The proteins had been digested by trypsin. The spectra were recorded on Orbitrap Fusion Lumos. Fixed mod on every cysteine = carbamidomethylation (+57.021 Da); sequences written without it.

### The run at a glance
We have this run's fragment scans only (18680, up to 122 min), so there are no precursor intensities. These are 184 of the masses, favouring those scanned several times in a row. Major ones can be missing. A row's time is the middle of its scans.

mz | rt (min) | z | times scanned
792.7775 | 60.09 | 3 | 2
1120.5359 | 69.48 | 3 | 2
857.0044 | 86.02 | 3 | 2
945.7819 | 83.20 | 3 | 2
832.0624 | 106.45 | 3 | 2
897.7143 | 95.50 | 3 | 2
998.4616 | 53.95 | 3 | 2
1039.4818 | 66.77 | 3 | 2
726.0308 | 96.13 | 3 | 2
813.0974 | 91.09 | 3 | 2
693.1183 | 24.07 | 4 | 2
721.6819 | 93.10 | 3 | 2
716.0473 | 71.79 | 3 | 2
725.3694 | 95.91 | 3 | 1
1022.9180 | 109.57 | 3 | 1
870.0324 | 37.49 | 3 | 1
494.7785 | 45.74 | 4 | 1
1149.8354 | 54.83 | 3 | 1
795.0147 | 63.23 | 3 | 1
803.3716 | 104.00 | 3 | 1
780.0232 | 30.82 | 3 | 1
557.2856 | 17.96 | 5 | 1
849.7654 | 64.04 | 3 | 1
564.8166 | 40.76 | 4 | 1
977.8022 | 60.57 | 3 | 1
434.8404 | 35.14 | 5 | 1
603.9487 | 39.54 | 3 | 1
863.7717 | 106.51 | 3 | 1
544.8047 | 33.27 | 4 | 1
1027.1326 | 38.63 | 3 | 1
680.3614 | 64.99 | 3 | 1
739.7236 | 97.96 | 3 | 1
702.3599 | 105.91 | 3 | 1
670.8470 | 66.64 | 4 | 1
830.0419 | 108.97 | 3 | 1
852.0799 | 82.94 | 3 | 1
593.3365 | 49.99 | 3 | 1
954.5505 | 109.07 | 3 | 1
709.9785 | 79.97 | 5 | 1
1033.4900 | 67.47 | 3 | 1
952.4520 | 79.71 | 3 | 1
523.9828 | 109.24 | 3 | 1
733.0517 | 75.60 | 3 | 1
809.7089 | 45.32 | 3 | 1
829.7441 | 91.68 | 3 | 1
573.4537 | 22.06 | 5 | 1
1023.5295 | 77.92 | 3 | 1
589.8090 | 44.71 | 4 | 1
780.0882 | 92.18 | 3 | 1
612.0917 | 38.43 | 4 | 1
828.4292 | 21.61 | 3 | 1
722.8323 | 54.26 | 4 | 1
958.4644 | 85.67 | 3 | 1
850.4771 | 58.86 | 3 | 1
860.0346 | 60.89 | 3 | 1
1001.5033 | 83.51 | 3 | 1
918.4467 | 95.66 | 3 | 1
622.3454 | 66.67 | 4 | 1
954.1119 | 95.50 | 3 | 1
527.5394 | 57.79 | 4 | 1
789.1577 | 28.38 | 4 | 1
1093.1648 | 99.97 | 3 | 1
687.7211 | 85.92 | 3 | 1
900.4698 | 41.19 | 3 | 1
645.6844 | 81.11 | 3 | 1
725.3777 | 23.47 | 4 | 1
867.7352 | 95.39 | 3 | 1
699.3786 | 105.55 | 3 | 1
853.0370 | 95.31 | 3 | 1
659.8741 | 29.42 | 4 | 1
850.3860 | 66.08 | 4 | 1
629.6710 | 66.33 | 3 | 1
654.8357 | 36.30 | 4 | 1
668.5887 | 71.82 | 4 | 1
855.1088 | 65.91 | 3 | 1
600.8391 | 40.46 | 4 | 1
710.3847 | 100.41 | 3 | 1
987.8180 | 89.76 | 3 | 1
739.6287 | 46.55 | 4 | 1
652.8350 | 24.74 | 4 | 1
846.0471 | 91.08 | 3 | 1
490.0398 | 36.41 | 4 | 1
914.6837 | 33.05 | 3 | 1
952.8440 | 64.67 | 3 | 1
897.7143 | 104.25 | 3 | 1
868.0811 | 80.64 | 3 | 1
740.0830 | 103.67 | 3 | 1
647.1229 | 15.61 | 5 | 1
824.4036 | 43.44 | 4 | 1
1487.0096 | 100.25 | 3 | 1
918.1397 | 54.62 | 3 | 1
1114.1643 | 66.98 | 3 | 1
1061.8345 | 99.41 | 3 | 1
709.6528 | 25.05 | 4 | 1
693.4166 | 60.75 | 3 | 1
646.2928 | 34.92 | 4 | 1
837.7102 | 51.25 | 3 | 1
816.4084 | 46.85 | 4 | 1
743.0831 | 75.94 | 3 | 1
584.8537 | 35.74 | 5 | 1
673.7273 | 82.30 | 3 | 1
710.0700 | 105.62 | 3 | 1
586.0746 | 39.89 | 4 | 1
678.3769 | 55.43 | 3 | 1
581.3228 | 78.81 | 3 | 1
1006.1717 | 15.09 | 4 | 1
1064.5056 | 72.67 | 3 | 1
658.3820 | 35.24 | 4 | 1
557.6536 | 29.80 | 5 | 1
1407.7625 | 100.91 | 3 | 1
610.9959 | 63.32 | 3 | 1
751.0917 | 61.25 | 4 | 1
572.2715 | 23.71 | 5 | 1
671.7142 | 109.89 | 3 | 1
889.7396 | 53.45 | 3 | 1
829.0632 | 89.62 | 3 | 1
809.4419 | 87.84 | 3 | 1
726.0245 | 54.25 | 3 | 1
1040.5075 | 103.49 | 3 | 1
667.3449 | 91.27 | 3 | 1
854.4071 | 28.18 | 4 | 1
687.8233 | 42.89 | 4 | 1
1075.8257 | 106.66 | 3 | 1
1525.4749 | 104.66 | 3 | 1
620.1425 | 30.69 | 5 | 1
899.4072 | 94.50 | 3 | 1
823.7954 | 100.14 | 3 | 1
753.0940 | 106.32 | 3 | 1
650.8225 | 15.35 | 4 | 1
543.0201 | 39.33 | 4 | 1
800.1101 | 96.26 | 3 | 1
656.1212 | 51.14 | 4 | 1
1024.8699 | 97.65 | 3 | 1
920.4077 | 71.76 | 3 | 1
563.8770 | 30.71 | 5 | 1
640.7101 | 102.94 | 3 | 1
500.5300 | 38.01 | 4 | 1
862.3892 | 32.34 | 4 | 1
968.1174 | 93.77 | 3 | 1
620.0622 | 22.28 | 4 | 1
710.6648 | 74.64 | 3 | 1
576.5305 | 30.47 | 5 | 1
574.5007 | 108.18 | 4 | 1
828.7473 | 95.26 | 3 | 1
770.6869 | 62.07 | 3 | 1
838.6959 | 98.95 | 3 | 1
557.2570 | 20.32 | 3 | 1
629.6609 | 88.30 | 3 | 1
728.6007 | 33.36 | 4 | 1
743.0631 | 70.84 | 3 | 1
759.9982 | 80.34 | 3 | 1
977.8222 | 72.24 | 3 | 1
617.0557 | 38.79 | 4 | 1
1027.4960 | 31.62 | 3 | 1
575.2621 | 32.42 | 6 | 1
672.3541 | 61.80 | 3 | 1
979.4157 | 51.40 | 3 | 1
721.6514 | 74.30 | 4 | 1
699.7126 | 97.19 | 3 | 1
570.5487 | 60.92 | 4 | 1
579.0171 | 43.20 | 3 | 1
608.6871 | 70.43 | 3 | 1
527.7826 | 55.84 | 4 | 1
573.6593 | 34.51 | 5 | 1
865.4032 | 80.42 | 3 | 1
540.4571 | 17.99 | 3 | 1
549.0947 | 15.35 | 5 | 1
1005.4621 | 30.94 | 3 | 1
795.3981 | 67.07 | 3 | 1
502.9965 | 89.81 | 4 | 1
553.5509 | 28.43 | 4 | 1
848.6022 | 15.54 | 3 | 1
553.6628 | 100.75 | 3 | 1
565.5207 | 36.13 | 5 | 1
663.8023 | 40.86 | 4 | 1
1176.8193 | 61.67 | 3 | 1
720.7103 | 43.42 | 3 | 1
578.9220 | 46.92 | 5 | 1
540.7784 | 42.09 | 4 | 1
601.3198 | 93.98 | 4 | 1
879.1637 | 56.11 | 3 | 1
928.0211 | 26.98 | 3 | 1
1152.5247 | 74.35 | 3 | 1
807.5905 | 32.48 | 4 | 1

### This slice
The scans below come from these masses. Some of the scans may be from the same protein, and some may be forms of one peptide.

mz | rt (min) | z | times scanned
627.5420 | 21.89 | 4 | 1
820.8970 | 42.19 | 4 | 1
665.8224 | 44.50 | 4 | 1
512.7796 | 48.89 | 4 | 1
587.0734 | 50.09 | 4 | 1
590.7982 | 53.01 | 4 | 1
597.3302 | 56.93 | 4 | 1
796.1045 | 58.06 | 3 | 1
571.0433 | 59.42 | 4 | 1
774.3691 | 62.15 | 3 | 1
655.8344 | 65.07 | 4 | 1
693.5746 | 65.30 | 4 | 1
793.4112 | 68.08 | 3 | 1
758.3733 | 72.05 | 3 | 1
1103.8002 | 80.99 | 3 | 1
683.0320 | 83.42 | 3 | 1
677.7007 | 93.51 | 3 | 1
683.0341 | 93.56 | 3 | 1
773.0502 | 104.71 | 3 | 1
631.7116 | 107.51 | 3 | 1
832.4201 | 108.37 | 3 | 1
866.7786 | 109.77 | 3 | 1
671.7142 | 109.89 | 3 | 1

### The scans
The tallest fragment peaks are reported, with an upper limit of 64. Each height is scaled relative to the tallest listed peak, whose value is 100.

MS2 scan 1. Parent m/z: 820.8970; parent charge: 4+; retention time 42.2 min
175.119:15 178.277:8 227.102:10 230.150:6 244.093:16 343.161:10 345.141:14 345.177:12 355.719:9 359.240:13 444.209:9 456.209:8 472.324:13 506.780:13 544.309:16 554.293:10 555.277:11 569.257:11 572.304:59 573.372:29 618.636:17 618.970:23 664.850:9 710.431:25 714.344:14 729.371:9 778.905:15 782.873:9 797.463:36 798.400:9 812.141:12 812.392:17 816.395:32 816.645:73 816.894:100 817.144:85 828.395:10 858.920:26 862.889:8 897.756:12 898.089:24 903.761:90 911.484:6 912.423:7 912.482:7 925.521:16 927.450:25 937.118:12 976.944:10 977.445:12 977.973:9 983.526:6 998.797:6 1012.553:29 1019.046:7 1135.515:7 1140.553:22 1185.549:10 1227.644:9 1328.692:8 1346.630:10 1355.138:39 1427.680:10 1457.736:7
What it could be: {"KTDQVPEINDWTHCVETSQSQSHTLAIR": "99%"}
Fragment annotation: y1 = 175.119, PE internal = 227.102, b2 = 230.150, DQ internal = 244.093, DQV internal = 343.161, TDQ internal = 345.141, b3 = 345.177, y6 2+ = 355.719, y3 = 359.240, TDQV internal = 444.209, b4-NH3 = 456.209, y4 = 472.324, y9 2+ = 506.780, a5 = 544.309, b5-H2O = 554.293, b5-NH3 = 555.277, PEIND internal = 569.257, b5 = 572.304, y5 = 573.372, y16 3+ = 618.636, y16 3+ 13C = 618.970, y12 2+ = 664.850, y6 = 710.431, b12 2+ = 714.344, y13 2+ = 729.371, y14 2+ = 778.905, b13 2+ = 782.873, y7 = 797.463, b7 = 798.400, prec-H2O 4+ = 816.395, prec-NH3 4+ = 816.645, prec-NH3 4+ 13C = 816.894, prec-NH3 4+ 13C2 = 817.144, y21 3+ = 828.395, y15 2+ = 858.920, b14 2+ = 862.889, y23 3+ = 903.761, b8 = 911.484, b15 2+ = 912.423, b8 13C = 912.482, y8 = 925.521, y16 2+ = 927.450, b16 2+ = 976.944, b16 2+ 13C = 977.445, y17 2+ = 977.973, y9 = 1012.553, b10 = 1140.553, y20 2+ = 1185.549, y11 = 1227.644, y12 = 1328.692, y23-NH3 2+ = 1346.630, y23 2+ = 1355.138, b12 = 1427.680, y13 = 1457.736

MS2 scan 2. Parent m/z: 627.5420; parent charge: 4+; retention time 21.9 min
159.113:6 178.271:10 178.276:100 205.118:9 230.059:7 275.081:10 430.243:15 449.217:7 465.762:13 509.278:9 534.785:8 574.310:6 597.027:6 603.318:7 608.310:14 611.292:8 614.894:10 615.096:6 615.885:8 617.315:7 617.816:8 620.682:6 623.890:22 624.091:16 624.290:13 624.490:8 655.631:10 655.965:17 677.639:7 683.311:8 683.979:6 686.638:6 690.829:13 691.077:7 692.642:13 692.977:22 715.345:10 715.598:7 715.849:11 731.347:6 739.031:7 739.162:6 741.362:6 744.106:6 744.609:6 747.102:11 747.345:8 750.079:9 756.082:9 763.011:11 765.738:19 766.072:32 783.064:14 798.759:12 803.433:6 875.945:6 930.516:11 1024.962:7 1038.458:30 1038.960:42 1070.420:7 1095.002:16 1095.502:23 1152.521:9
What it could be: {"SVIHHLTAASSEM(+15.99)DEEHGQLNVS": "90%"}
Fragment annotation: a2 = 159.113, y2 = 205.118, b8 2+ = 430.243, b9 2+ = 465.762, b10 2+ = 509.278, b5 = 574.310, b12-H2O 2+ = 608.310, b13 2+ = 690.829, b19 3+ = 692.642, b19 3+ 13C = 692.977, b9 = 930.516, b19 2+ = 1038.458, b19 2+ 13C = 1038.960, b20 2+ = 1095.002, b20 2+ 13C = 1095.502, y21-NH3 2+ = 1152.521

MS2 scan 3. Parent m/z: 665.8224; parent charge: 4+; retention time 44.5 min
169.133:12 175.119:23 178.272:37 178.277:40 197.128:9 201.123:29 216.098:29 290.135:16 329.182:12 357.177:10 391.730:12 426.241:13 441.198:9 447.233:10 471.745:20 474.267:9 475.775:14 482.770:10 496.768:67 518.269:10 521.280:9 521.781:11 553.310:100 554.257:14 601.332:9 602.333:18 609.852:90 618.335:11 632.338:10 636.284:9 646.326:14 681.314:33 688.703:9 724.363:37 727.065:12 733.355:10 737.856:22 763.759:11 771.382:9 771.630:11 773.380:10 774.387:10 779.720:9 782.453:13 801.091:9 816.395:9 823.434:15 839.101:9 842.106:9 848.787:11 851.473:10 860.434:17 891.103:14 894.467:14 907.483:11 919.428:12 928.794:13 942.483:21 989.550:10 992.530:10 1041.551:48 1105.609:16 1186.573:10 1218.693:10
What it could be: {"NLHDALSGHTSNNIYEAVK(+42.01)YSER": "40%"}
Fragment annotation: y1 = 175.119, y4 = 554.257, b6-H2O = 646.326, b13 2+ = 681.314, y5 = 724.363, b14 2+ = 737.856, y6 = 823.434, y7 = 894.467, b17 2+ = 919.428, y9 = 1186.573

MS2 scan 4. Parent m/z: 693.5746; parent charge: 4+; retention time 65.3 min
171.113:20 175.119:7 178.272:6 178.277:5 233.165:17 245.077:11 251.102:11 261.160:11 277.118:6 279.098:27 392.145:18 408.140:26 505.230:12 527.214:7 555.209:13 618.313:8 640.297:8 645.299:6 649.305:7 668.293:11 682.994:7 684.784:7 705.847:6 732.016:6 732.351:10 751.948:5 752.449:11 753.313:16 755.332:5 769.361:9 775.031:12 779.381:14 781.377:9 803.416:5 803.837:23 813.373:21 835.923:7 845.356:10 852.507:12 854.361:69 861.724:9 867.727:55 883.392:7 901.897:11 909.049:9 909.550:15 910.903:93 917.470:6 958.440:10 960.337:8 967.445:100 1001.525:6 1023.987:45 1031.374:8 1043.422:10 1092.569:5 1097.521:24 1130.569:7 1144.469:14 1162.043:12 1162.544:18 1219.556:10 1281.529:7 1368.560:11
What it could be: {"AVYDEFLLLTTHSHTCQCFCLR": "99%"}
Fragment annotation: b2 = 171.113, y1 = 175.119, FL-CO internal = 233.165, DE internal = 245.077, YD-CO internal = 251.102, FL internal = 261.160, EF internal = 277.118, YD internal = 279.098, DEF internal = 392.145, YDE internal = 408.140, DEFL internal = 505.230, YDEF internal = 555.209, y15 3+ = 645.299, y16 3+ = 682.994, y10 2+ = 684.784, y17 3+ = 732.016, y17 3+ 13C = 732.351, y11 2+ = 753.313, y5 = 755.332, y18 3+ = 775.031, y12 2+ = 803.837, y19 3+ = 813.373, y13-H2O 2+ = 845.356, y13 2+ = 854.361, y20 3+ = 867.727, y6 = 883.392, y14-H2O 2+ = 901.897, y14 2+ = 910.903, y15-H2O 2+ = 958.440, y15 2+ = 967.445, y16 2+ = 1023.987, y7 = 1043.422, y17 2+ = 1097.521, y8 = 1144.469, y18 2+ = 1162.043, y18 2+ 13C = 1162.544, y19 2+ = 1219.556, y9 = 1281.529, y10 = 1368.560

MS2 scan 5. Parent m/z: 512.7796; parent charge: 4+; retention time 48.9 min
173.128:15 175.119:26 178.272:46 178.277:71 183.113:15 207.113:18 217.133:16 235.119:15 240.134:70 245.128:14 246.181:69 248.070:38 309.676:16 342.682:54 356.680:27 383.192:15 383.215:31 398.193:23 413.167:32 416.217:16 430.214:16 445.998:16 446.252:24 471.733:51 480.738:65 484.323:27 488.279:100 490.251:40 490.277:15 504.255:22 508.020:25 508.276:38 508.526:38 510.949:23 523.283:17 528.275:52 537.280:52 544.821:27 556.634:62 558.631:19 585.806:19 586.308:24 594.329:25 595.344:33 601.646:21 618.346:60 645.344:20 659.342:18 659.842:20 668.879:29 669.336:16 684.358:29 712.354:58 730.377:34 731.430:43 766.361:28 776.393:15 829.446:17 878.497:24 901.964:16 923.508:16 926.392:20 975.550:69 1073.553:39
What it could be: {"N(-17.03)GLLHGHFTLPFLKDEVK": "65%"}
Fragment annotation: PF-CO internal = 217.133, a3 = 240.134, PF internal = 245.128, y2 = 246.181, y5 2+ = 309.676, b7 2+ = 356.680, b8 2+ = 430.214, y15 4+ = 445.998, y11 3+ = 446.252, b9-H2O 2+ = 471.733, b9 2+ = 480.738, y8 2+ = 488.279, y4 = 490.251, prec-H2O 4+ = 508.276, prec-NH3 4+ = 508.526, y13 3+ = 510.949, b10-H2O 2+ = 528.275, b10 2+ = 537.280, y9 2+ = 544.821, y14 3+ = 556.634, b15 3+ = 558.631, b11 2+ = 585.806, b11 2+ 13C = 586.308, y15 3+ = 594.329, y10 2+ = 595.344, b16 3+ = 601.646, y5 = 618.346, b12 2+ = 659.342, b12 2+ 13C = 659.842, y11 2+ = 668.879, a7 = 684.358, b7 = 712.354, PFLKDE internal = 730.377, y6 = 731.430, y7 = 878.497, b16 2+ = 901.964, y8 = 975.550, b10 = 1073.553

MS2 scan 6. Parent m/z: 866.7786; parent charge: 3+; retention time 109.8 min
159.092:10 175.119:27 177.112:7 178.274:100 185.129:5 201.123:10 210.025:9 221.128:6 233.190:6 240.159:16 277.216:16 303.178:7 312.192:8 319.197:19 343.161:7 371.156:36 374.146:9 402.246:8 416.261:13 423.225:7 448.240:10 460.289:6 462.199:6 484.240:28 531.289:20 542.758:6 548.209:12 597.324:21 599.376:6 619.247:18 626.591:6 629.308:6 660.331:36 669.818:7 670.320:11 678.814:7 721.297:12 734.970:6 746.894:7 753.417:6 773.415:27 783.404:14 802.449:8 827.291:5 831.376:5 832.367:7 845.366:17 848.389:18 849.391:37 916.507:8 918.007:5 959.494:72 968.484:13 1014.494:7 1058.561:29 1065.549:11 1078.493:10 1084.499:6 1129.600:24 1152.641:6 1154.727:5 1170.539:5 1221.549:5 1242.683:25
What it could be: {"(+42.01)-VNDLLWNADSSVLAVWLEDLQR": "90%"}
Fragment annotation: immonium W = 159.092, y1 = 175.119, LA internal = 185.129, y2 = 303.178, a3 = 343.161, b3 = 371.156, y3 = 416.261, b4 = 484.240, y4 = 531.289, b5 = 597.324, y5 = 660.331, y6 = 773.415, b6 = 783.404, y7 = 959.494, b8 = 968.484, y8 = 1058.561, y9 = 1129.600, b10 = 1170.539, y10 = 1242.683

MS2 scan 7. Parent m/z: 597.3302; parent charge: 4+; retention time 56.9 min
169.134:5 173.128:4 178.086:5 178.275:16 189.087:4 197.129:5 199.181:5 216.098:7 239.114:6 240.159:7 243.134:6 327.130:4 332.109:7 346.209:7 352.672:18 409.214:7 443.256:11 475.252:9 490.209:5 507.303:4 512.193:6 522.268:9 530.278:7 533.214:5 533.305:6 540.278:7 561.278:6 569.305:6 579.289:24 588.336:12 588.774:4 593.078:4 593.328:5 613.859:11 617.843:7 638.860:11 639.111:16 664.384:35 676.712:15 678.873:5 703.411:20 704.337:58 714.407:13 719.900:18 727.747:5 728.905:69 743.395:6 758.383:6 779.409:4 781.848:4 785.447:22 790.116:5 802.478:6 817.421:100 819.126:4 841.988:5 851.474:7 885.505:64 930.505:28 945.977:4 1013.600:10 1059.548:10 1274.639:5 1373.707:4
What it could be: no reliable match

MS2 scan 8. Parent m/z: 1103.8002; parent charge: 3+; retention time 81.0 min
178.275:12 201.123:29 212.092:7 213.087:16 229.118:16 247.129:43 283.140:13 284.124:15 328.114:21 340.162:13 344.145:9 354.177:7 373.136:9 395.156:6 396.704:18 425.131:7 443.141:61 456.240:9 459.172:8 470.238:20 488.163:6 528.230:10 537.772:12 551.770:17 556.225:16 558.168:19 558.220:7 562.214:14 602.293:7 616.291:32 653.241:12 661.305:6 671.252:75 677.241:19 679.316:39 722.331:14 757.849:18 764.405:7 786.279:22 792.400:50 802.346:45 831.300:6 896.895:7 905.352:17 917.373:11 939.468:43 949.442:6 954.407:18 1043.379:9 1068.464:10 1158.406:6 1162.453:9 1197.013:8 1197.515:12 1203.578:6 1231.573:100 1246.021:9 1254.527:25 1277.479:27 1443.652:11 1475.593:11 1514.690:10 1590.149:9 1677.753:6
What it could be: {"PGQATSHIFYEPDAYDDLDQEDPDDDLDI": "99%"}
Fragment annotation: PD internal = 213.087, y2-H2O = 229.118, y2 = 247.129, b3 = 283.140, PDA internal = 284.124, DPD internal = 328.114, b7 2+ = 340.162, DDL internal = 344.145, b4 = 354.177, DQE internal = 373.136, b8 2+ = 396.704, DPDD internal = 443.141, DDLD internal = 459.172, b9 2+ = 470.238, DQED internal = 488.163, b10 2+ = 551.770, PDDDL internal = 556.225, PDAYD internal = 562.214, b11 2+ = 616.291, b7-H2O = 661.305, PDDDLD internal = 671.252, PDAYDD internal = 677.241, b7 = 679.316, b13 2+ = 722.331, b14 2+ = 757.849, a8 = 764.405, b8 = 792.400, y7 = 802.346, b16 2+ = 896.895, y8 = 917.373, b9 = 939.468, b17 2+ = 954.407, b19 2+ = 1068.464, b21 2+ = 1197.013, b21 2+ 13C = 1197.515, a11 = 1203.578, b11 = 1231.573, b22-NH3 2+ = 1246.021, b22 2+ = 1254.527, b13 = 1443.652, b26 2+ = 1475.593, b14 = 1514.690, b15 = 1677.753

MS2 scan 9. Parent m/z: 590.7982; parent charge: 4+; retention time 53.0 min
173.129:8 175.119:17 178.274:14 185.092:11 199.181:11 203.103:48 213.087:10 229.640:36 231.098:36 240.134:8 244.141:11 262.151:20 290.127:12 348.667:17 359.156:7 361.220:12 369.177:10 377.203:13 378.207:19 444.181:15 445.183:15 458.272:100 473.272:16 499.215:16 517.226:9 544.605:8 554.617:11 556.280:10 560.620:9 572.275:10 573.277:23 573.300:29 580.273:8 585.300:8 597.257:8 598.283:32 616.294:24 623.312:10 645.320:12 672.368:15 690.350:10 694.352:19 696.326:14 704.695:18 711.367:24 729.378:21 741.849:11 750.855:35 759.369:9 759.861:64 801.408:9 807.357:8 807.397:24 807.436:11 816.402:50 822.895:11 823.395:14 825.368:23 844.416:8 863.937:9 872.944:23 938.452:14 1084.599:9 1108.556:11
What it could be: {"TEQGTVLIGSEHGLIEVDPVSR, carrying an aluminium ion in place of three protons (+23.958 Da) at an undetermined site": "90%"}
Fragment annotation: y1 = 175.119, a2 = 203.103, b2-H2O = 213.087, y4 2+ = 229.640, b2 = 231.098, y2-H2O = 244.141, y2 = 262.151, b3 = 359.156, y3 = 361.220, y4 = 458.272, b5-H2O = 499.215, b5 = 517.226, y15 3+ = 544.605, y5 = 573.300, b6-H2O = 598.283, b6 = 616.294, y11 2+ = 623.312, y6 = 672.368, b7-H2O = 711.367, b7 = 729.378, y14-H2O 2+ = 750.855, y14 2+ = 759.861, y7-H2O = 807.357, y15-H2O 2+ = 807.397, y15 2+ = 816.402, y7 = 825.368, y16-H2O 2+ = 863.937, y16 2+ = 872.944, y8 = 938.452, y10 = 1108.556

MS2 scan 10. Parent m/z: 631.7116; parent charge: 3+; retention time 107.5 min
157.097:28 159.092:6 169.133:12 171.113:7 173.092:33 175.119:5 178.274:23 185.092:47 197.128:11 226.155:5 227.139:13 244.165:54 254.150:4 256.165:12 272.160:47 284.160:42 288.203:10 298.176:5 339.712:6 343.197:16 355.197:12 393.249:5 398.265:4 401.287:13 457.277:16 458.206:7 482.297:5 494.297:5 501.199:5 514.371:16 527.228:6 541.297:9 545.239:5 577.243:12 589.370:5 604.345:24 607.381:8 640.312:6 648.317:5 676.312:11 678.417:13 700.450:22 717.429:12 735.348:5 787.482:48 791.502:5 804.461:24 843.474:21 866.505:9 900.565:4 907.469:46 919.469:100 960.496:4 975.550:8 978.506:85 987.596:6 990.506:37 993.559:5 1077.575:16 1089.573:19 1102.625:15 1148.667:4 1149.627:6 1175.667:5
What it could be: {"PVPVTIALDSLSWLLLR": "99%"}
Fragment annotation: immonium W = 159.092, a2 = 169.133, y1 = 175.119, b2 = 197.128, y2 = 288.203, PVT internal = 298.176, b4 = 393.249, y3 = 401.287, PVTIA internal = 482.297, b5 = 494.297, y4 = 514.371, b6-H2O = 589.370, b6 = 607.381, b7 = 678.417, y5 = 700.450, y6 = 787.482, b8 = 791.502, y7 = 900.565, b10-H2O = 975.550, y8 = 987.596, b10 = 993.559, y9 = 1102.625, b12-H2O = 1175.667

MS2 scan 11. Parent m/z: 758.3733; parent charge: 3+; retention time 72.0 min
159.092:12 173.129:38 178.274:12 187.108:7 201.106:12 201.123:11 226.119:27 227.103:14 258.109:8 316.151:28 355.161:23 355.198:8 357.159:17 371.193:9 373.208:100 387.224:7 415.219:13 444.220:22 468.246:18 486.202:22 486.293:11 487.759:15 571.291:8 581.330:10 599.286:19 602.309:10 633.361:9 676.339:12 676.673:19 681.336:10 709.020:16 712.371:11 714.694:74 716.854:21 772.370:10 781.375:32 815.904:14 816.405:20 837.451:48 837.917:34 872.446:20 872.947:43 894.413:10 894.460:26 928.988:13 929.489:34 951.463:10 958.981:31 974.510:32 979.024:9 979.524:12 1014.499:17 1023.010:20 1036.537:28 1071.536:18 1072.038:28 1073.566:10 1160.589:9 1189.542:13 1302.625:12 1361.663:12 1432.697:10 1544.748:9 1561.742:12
What it could be: {"MPQELIEASNWHGFFLPEK": "99%"}
Fragment annotation: immonium W = 159.092, y3 2+ = 187.108, a2 = 201.106, PQ internal = 226.119, PE internal = 227.103, QE internal = 258.109, PQE internal = 355.161, y3-H2O = 355.198, b3 = 357.159, QEL internal = 371.193, y3 = 373.208, PQEL internal = 468.246, b4 = 486.202, y4 = 486.293, y8 2+ = 487.759, a5 = 571.291, PQELI internal = 581.330, b5 = 599.286, y5 = 633.361, y11 2+ = 681.336, b6 = 712.371, y18 3+ = 714.694, y12 2+ = 716.854, y13-H2O 2+ = 772.370, y13 2+ = 781.375, y7 = 837.451, y14 2+ = 837.917, b15 2+ = 894.413, y15 2+ = 894.460, y16 2+ = 958.981, y8 = 974.510, y17-NH3 2+ = 1014.499, y17 2+ = 1023.010, y18 2+ = 1071.536, y18 2+ 13C = 1072.038, y9 = 1160.589, y11 = 1361.663, y12 = 1432.697, y13 = 1561.742

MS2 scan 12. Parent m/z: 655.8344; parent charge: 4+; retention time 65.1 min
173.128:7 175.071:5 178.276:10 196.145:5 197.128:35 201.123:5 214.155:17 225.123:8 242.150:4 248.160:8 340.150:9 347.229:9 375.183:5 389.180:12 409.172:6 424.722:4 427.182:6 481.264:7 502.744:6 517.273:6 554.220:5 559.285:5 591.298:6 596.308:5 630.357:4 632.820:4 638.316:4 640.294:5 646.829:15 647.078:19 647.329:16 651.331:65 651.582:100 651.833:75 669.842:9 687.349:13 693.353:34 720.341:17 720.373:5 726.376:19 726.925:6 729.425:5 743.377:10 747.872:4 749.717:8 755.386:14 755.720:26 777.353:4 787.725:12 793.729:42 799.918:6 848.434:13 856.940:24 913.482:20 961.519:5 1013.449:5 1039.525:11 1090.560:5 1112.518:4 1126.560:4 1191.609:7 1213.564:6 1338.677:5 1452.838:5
What it could be: {"QIDSVN(+0.98)HINLFFTELKEEDVTK": "85%", "Q(+0.98)IDSVNHINLFFTELKEEDVTK": "5%"}
Fragment annotation (best match): VT-CO internal = 173.128, VT internal = 201.123, a2 = 214.155, b2-NH3 = 225.123, b2 = 242.150, y2 = 248.160, b3-NH3 = 340.150, y3 = 347.229, b7-H2O 2+ = 389.180, y7 2+ = 424.722, b4-NH3 = 427.182, y8 2+ = 481.264, b9-H2O 2+ = 502.744, b10-H2O 2+ = 559.285, y5 = 591.298, y10 2+ = 596.308, b11-H2O 2+ = 632.820, b6-H2O = 640.294, prec-H2O 4+ = 651.331, prec-NH3 4+ = 651.582, prec-NH3 4+ 13C = 651.833, y11 2+ = 669.842, y17 3+ = 693.353, y6 = 720.341, y18 3+ = 726.376, y12 2+ = 743.377, y19 3+ = 755.386, y19 3+ 13C = 755.720, b7-H2O = 777.353, y20 3+ = 793.729, y13 2+ = 799.918, y7 = 848.434, y14 2+ = 856.940, y15 2+ = 913.482, y8 = 961.519, y17 2+ = 1039.525, y9 = 1090.560, y10 = 1191.609, y11 = 1338.677

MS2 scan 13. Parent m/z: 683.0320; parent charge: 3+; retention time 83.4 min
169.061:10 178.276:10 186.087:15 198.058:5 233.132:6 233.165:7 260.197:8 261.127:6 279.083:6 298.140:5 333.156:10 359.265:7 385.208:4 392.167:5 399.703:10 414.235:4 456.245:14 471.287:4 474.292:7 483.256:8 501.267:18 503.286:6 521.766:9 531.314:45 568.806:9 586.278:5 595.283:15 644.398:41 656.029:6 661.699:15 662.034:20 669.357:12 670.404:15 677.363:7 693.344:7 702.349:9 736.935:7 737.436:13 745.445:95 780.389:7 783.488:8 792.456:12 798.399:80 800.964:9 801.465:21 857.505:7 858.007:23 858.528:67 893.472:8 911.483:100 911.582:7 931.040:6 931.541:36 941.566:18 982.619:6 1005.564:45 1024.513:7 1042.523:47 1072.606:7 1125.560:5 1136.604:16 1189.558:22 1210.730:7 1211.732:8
What it could be: {"KGDLSPAELMM(+15.99)LTIGDVIK": "99%"}
Fragment annotation: M(+15.99)L-CO internal = 233.132, y2 = 260.197, M(+15.99)L internal = 261.127, MM(+15.99) internal = 279.083, PAE internal = 298.140, y3 = 359.265, IGDV internal = 385.208, LMM(+15.99) internal = 392.167, b8 2+ = 399.703, b4 = 414.235, b9 2+ = 456.245, y9-CH4SO 2+ = 471.287, y4 = 474.292, b5-H2O = 483.256, b5 = 501.267, y9 2+ = 503.286, b10 2+ = 521.766, y5 = 531.314, y10 2+ = 568.806, b11-H2O 2+ = 586.278, b11 2+ = 595.283, y6 = 644.398, prec-CH4SO 3+ = 661.699, prec-CH4SO 3+ 13C = 662.034, b7 = 669.357, prec-NH3 3+ = 677.363, b13-H2O 2+ = 693.344, b13 2+ = 702.349, y7 = 745.445, b8-H2O = 780.389, b8 = 798.399, y8 = 858.528, b9-H2O = 893.472, b9 = 911.483, y9-CH4SO = 941.566, y9 = 1005.564, b10-H2O = 1024.513, b10 = 1042.523, y10-CH4SO = 1072.606, b11-CH4SO = 1125.560, y10 = 1136.604, b11 = 1189.558
Likely also present: GQFIQYVDLAKLPLWVR, charge 3, m/z 682.72; its peaks: b2 = 186.087, b3 = 333.156, y5 = 670.404, y6 = 783.488, y7 = 911.582, y8 = 982.619, y10 = 1210.730

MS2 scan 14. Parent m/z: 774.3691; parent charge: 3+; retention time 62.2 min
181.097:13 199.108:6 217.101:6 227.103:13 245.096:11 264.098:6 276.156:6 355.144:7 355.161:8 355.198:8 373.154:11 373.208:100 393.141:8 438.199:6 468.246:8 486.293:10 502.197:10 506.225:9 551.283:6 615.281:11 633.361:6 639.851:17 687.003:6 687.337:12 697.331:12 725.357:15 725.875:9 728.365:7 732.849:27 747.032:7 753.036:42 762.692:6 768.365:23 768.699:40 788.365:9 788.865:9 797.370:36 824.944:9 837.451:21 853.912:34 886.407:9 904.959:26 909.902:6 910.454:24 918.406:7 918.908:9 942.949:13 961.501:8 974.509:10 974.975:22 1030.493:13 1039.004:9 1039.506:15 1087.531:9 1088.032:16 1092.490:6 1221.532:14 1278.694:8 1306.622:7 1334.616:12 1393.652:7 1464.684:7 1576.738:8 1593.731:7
Relative to scan 11, this peptide measures about 47.99 Da heavier. The peaks in common include scan 11's y3, y4, y5, y7 and y8. Moved by the same mass, divided by the ion's charge: that scan's b15 2+ to 918.406.
What it could be: {"M(+15.99)PQELIEASNW(+31.99)HGFFLPEK": "85%"}
Fragment annotation: b2-CH4SO = 181.097, PE-CO internal = 199.108, a2 = 217.101, PE internal = 227.103, b2 = 245.096, y2 = 276.156, b3-H2O = 355.144, PQE internal = 355.161, y3-H2O = 355.198, b3 = 373.154, y3 = 373.208, b4-CH4SO = 438.199, PQEL internal = 468.246, y4 = 486.293, b4 = 502.197, b5-CH4SO = 551.283, b5 = 615.281, y5 = 633.361, y11 2+ = 697.331, y18 3+ = 725.357, b6 = 728.365, y12 2+ = 732.849, prec-CH4SO 3+ = 753.036, prec-H2O 3+ = 768.365, prec-NH3 3+ = 768.699, y13-H2O 2+ = 788.365, y13-H2O 2+ 13C = 788.865, y13 2+ = 797.370, y7 = 837.451, y14 2+ = 853.912, b15-NH3 2+ = 909.902, y15 2+ = 910.454, b15 2+ = 918.406, b15 2+ 13C = 918.908, y8 = 974.509, y16 2+ = 974.975, y17-NH3 2+ = 1030.493, y17 2+ = 1039.004, y17 2+ 13C = 1039.506, y18 2+ = 1087.531, y18 2+ 13C = 1088.032, y10 = 1306.622, y11 = 1393.652, y12 = 1464.684, y13 = 1593.731

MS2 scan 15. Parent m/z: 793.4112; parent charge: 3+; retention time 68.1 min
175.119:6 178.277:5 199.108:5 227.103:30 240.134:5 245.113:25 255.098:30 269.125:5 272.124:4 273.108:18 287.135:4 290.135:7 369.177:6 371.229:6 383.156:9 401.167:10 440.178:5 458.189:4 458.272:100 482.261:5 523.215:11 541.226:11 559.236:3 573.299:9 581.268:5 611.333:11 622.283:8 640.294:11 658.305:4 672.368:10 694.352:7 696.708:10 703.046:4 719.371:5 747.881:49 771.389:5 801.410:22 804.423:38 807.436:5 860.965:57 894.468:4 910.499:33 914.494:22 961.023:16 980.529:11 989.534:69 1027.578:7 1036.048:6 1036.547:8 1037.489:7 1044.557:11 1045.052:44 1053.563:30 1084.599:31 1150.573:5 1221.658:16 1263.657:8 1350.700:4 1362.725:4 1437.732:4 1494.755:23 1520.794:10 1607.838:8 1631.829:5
Against scan 9, the neutral mass is about 18.05 Da heavier. Shared peaks include scan 9's y1, y4, y5 and y6.
What it could be: {"(+42.01)-TEQGTVLIGSEHGLIEVDPVSR": "70%"}
Fragment annotation: y1 = 175.119, a2 = 245.113, b2-H2O = 255.098, QGT-H2O internal = 269.125, b2 = 273.108, QGT internal = 287.135, GTVL internal = 371.229, b3-H2O = 383.156, b3 = 401.167, b4-H2O = 440.178, b4 = 458.189, y4 = 458.272, b5-H2O = 541.226, b5 = 559.236, y5 = 573.299, y11 2+ = 611.333, b6-H2O = 640.294, b6 = 658.305, y6 = 672.368, y13 2+ = 719.371, y14 2+ = 747.881, b7 = 771.389, y7 = 801.410, y15 2+ = 804.423, y16 2+ = 860.965, b17-H2O 2+ = 894.468, y17 2+ = 910.499, y8 = 914.494, y18 2+ = 961.023, y19-H2O 2+ = 980.529, y19 2+ = 989.534, y9 = 1027.578, y20-H2O 2+ = 1044.557, y20-NH3 2+ = 1045.052, y20 2+ = 1053.563, y10 = 1084.599, y11 = 1221.658, y12 = 1350.700, y13 = 1437.732, y14 = 1494.755, y15 = 1607.838

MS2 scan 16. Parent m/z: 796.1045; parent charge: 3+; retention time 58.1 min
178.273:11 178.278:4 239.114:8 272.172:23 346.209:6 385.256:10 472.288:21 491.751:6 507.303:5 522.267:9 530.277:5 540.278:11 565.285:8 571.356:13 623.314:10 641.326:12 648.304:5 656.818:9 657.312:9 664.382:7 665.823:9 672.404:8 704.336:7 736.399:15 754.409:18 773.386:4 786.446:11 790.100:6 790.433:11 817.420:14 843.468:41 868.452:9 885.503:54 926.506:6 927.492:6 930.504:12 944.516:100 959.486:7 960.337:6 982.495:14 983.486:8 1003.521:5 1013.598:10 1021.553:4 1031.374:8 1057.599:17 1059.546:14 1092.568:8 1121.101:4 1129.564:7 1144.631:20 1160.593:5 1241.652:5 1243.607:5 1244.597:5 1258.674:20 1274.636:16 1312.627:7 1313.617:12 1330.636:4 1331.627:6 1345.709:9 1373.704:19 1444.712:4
What it could be: not identified

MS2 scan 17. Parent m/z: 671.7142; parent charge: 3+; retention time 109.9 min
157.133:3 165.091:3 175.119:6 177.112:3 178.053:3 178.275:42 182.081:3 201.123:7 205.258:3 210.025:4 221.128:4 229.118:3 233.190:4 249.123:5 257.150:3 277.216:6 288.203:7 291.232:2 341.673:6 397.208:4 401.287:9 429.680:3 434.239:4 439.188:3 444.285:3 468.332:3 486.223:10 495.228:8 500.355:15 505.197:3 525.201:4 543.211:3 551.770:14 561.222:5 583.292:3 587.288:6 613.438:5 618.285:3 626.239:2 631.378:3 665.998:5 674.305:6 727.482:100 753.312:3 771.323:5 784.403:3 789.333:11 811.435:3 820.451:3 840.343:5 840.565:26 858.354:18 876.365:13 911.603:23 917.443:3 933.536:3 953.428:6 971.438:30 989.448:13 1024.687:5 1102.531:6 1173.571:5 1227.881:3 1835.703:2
What it could be: {"(+42.01)-ELEM(+15.99)LDSLLALGGLVLLR": "75%"}
Fragment annotation: y1 = 175.119, SL internal = 201.123, LD internal = 229.118, a2 = 257.150, y2 = 288.203, y3 = 401.287, y4 = 500.355, EM(+15.99)LD internal = 505.197, b4-H2O = 543.211, b4 = 561.222, y5 = 613.438, b5 = 674.305, y7 = 727.482, b6-H2O = 771.323, b6 = 789.333, y8 = 840.565, b7-H2O = 858.354, b7 = 876.365, y9 = 911.603, b8-H2O = 971.438, b8 = 989.448, y10 = 1024.687, b9 = 1102.531, b10 = 1173.571

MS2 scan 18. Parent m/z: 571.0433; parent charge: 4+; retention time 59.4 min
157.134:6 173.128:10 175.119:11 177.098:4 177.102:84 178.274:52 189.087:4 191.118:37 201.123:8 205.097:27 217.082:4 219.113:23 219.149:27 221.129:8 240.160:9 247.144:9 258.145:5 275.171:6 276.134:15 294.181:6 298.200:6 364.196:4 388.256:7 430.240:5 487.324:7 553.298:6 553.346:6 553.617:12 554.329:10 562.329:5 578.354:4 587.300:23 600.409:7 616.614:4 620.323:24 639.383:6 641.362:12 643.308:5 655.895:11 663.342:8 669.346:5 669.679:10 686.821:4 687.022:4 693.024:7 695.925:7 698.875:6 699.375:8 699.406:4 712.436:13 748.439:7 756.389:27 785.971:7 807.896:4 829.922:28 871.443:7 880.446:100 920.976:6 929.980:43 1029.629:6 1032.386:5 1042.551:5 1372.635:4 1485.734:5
What it could be: {"GFAFVTFDDHDSVDKIVIQK": "99%"}
Fragment annotation: VT-CO internal = 173.128, a2 = 177.102, FA-CO internal = 191.118, VT internal = 201.123, b2 = 205.097, FA internal = 219.113, FV-CO internal = 219.149, FV internal = 247.144, y2-NH3 = 258.145, y2 = 275.171, b3 = 276.134, y3 = 388.256, y4 = 487.324, y14 3+ = 553.617, y15 3+ = 587.300, y5 = 600.409, y16 3+ = 620.323, y11 2+ = 641.362, y17 3+ = 669.346, y17 3+ 13C = 669.679, y18 3+ = 693.024, y12 2+ = 698.875, y12 2+ 13C = 699.375, y13 2+ = 756.389, y14 2+ = 829.922, y15-H2O 2+ = 871.443, y15 2+ = 880.446, y16-H2O 2+ = 920.976, y16 2+ = 929.980, y9 = 1029.629

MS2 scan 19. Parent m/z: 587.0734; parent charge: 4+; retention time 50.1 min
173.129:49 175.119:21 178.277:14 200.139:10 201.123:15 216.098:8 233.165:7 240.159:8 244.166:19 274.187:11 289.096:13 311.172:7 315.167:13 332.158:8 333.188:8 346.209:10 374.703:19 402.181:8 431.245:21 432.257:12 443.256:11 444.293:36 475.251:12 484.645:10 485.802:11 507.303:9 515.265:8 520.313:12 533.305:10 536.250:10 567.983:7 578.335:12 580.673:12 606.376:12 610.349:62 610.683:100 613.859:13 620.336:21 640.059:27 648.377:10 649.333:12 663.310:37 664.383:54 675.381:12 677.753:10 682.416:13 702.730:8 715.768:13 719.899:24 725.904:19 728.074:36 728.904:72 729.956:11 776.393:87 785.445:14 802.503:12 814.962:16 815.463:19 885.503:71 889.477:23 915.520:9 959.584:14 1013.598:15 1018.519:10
What it could be: {"YN(+0.98)RLDIIETNVKPSILEAQK": "95%"}
Fragment annotation: TNV internal = 315.167, b5 2+ = 332.158, y3 = 346.209, y8 2+ = 443.256, y4 = 475.251, y9 2+ = 507.303, y11 2+ = 613.859, b5 = 663.310, y12 2+ = 664.383, y13-H2O 2+ = 719.899, y19 3+ = 728.074, y13 2+ = 728.904, b6 = 776.393, y14 2+ = 785.445, y8 = 885.503, b7 = 889.477, y9 = 1013.598, b8 = 1018.519

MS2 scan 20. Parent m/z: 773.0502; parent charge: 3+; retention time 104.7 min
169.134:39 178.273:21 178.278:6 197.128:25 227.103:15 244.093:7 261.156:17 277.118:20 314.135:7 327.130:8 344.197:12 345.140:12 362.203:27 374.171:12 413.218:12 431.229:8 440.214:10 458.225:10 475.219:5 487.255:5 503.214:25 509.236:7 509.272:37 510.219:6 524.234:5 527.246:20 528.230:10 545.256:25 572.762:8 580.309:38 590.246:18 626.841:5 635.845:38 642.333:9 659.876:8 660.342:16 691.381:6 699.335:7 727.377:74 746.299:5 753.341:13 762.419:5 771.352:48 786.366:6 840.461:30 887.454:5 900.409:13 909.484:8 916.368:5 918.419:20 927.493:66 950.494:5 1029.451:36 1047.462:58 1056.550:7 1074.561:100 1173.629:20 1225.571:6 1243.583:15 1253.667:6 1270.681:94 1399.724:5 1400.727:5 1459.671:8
What it could be: {"QDTISPEFEPVFSLFAFTNK": "99%"}
Fragment annotation: PV-CO internal = 169.134, PV internal = 197.128, PE internal = 227.103, b2 = 244.093, y2 = 261.156, EF internal = 277.118, SPE internal = 314.135, b3-H2O = 327.130, y3-H2O = 344.197, b3 = 345.140, y3 = 362.203, PEF internal = 374.171, PVFS internal = 431.229, b4-H2O = 440.214, b4 = 458.225, PEFE internal = 503.214, y4 = 509.272, b5-H2O = 527.246, b5-NH3 = 528.230, b5 = 545.256, y5 = 580.309, y11-H2O 2+ = 626.841, y11 2+ = 635.845, PVFSLF internal = 691.381, PEFEPV internal = 699.335, y6 = 727.377, b7-H2O = 753.341, b7 = 771.352, y7 = 840.461, b8-H2O = 900.409, y8-H2O = 909.484, b8 = 918.419, y8 = 927.493, b9-H2O = 1029.451, b9 = 1047.462, y9-H2O = 1056.550, y9 = 1074.561, y10 = 1173.629, b11-H2O = 1225.571, b11 = 1243.583, y11 = 1270.681, y12 = 1399.724, y12 13C = 1400.727, b13-H2O = 1459.671

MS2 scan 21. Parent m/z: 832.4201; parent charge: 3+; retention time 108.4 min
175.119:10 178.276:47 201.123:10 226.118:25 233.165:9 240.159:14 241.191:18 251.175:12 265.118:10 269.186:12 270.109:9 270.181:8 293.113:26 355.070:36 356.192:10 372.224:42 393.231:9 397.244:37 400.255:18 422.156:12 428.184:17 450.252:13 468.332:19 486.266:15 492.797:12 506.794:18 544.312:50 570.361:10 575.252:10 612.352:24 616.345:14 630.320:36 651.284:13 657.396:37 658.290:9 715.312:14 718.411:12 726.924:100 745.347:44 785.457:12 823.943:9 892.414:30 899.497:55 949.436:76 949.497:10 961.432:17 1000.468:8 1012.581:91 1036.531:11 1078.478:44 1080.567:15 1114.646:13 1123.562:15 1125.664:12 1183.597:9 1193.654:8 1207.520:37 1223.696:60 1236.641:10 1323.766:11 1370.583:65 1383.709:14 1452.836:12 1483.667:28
What it could be: {"(+42.01)-LLQFIQNIIYEEGFDGSNPQK": "75%"}
Fragment annotation: PQ internal = 226.118, a2 = 241.191, b2-H2O = 251.175, YE-CO internal = 265.118, b2 = 269.186, YE internal = 293.113, IQN internal = 356.192, y3 = 372.224, b3 = 397.244, YEE internal = 422.156, y4 = 486.266, b4 = 544.312, y6 = 630.320, b5 = 657.396, y7 = 745.347, b6 = 785.457, y8 = 892.414, b7 = 899.497, y9 = 949.436, b8 = 1012.581, y10 = 1078.478, b9 = 1125.664, y11 = 1207.520, y12 = 1370.583, y13 = 1483.667

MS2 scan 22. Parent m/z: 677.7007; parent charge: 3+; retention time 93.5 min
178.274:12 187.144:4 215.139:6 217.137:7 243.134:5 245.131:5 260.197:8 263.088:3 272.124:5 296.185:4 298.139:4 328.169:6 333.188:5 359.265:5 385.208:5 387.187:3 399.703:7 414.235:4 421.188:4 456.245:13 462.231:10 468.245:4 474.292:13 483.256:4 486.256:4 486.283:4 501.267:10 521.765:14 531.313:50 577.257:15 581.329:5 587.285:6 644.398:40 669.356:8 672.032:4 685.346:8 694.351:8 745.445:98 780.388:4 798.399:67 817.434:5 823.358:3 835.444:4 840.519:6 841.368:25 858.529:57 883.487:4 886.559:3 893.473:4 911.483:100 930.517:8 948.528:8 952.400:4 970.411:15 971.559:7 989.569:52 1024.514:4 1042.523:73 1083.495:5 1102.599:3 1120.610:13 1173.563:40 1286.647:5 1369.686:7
Relative to scan 13, the neutral mass is about 15.99 Da lighter. Shared peaks include that scan's b10 2+, y2, y3, y4, y5, y6, y7 and y8. Moved by the same mass, divided by the ion's charge: scan 13's b11 to 1173.563, b11 2+ to 587.285, b13 2+ to 694.351, y9 to 989.569, y10 to 1120.610.
What it could be: {"KGDLSPAELMMLTIGDVIK": "99%"}
Fragment annotation: LT-CO internal = 187.144, LT internal = 215.139, LM-CO internal = 217.137, EL internal = 243.134, LM internal = 245.131, y2 = 260.197, MM internal = 263.088, GDV internal = 272.124, PAE internal = 298.139, y3 = 359.265, IGDV internal = 385.208, TIGD internal = 387.187, b8 2+ = 399.703, b4 = 414.235, b9 2+ = 456.245, y4 = 474.292, b5-H2O = 483.256, y9-H2O 2+ = 486.283, b5 = 501.267, b10 2+ = 521.765, y5 = 531.313, b11 2+ = 587.285, y6 = 644.398, b7 = 669.356, b13-H2O 2+ = 685.346, b13 2+ = 694.351, y7 = 745.445, b8-H2O = 780.388, b8 = 798.399, y8-H2O = 840.519, y8 = 858.529, a9 = 883.487, b9-H2O = 893.473, b9 = 911.483, y9-H2O = 971.559, y9 = 989.569, b10-H2O = 1024.514, b10 = 1042.523, y10-H2O = 1102.599, y10 = 1120.610, b11 = 1173.563, b12 = 1286.647, b13-H2O = 1369.686

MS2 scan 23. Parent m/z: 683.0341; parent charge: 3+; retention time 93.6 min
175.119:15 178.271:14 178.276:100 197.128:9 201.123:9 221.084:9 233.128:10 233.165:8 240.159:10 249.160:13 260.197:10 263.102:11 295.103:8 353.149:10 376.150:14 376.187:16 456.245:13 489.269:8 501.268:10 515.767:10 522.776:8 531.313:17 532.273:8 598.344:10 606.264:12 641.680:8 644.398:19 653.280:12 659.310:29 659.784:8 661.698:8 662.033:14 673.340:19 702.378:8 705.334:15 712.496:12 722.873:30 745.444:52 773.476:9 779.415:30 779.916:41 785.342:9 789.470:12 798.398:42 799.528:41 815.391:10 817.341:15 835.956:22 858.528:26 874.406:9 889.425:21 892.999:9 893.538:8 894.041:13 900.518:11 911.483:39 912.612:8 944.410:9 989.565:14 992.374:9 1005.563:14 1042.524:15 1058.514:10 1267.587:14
Same precursor as scan 13, but 10 min later. Recurring here: scan 13's b9 2+, b10, y2, y5, y6, y7, y8 and y9.
What it could be: {"KGDLSPAELMM(+15.99)LTIGDVIK": "75%", "KGDLSPAELM(+15.99)MLTIGDVIK": "25%"}
Fragment annotation (best match): y2 = 260.197, b9 2+ = 456.245, b5 = 501.268, y5 = 531.313, y6 = 644.398, prec-CH4SO 3+ = 661.698, prec-CH4SO 3+ 13C = 662.033, y7 = 745.444, b8 = 798.398, y8 = 858.528, b9 = 911.483, y9 = 1005.563, b10 = 1042.524

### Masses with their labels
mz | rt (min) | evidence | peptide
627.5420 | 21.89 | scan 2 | SVIHHLTAASSEM(+15.99)DEEHGQLNVS
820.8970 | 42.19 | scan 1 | KTDQVPEINDWTHCVETSQSQSHTLAIR
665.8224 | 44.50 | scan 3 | NLHDALSGHTSNNIYEAVK(+42.01)YSER (only a guess)
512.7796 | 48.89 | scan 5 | N(-17.03)GLLHGHFTLPFLKDEVK (uncertain)
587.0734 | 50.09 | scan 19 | YN(+0.98)RLDIIETNVKPSILEAQK
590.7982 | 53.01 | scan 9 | TEQGTVLIGSEHGLIEVDPVSR with an aluminium ion in place of three protons (+23.958 Da); the site is not settled
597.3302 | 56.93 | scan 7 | not assigned
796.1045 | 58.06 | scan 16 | not assigned
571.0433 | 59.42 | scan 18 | GFAFVTFDDHDSVDKIVIQK
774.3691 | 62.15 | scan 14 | M(+15.99)PQELIEASNW(+31.99)HGFFLPEK
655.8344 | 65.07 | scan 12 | QIDSVN(+0.98)HINLFFTELKEEDVTK (site uncertain)
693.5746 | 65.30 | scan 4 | AVYDEFLLLTTHSHTCQCFCLR
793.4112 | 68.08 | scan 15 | (+42.01)-TEQGTVLIGSEHGLIEVDPVSR (uncertain)
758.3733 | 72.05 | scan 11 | MPQELIEASNWHGFFLPEK
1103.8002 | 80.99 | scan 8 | PGQATSHIFYEPDAYDDLDQEDPDDDLDI
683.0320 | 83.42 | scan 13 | KGDLSPAELMM(+15.99)LTIGDVIK
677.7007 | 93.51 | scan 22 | KGDLSPAELMMLTIGDVIK
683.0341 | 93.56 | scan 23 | KGDLSPAELMM(+15.99)LTIGDVIK (site uncertain)
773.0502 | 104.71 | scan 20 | QDTISPEFEPVFSLFAFTNK
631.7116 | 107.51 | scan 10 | PVPVTIALDSLSWLLLR
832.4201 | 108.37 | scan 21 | (+42.01)-LLQFIQNIIYEEGFDGSNPQK (uncertain)
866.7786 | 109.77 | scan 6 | (+42.01)-VNDLLWNADSSVLAVWLEDLQR
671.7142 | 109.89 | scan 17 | (+42.01)-ELEM(+15.99)LDSLLALGGLVLLR (uncertain)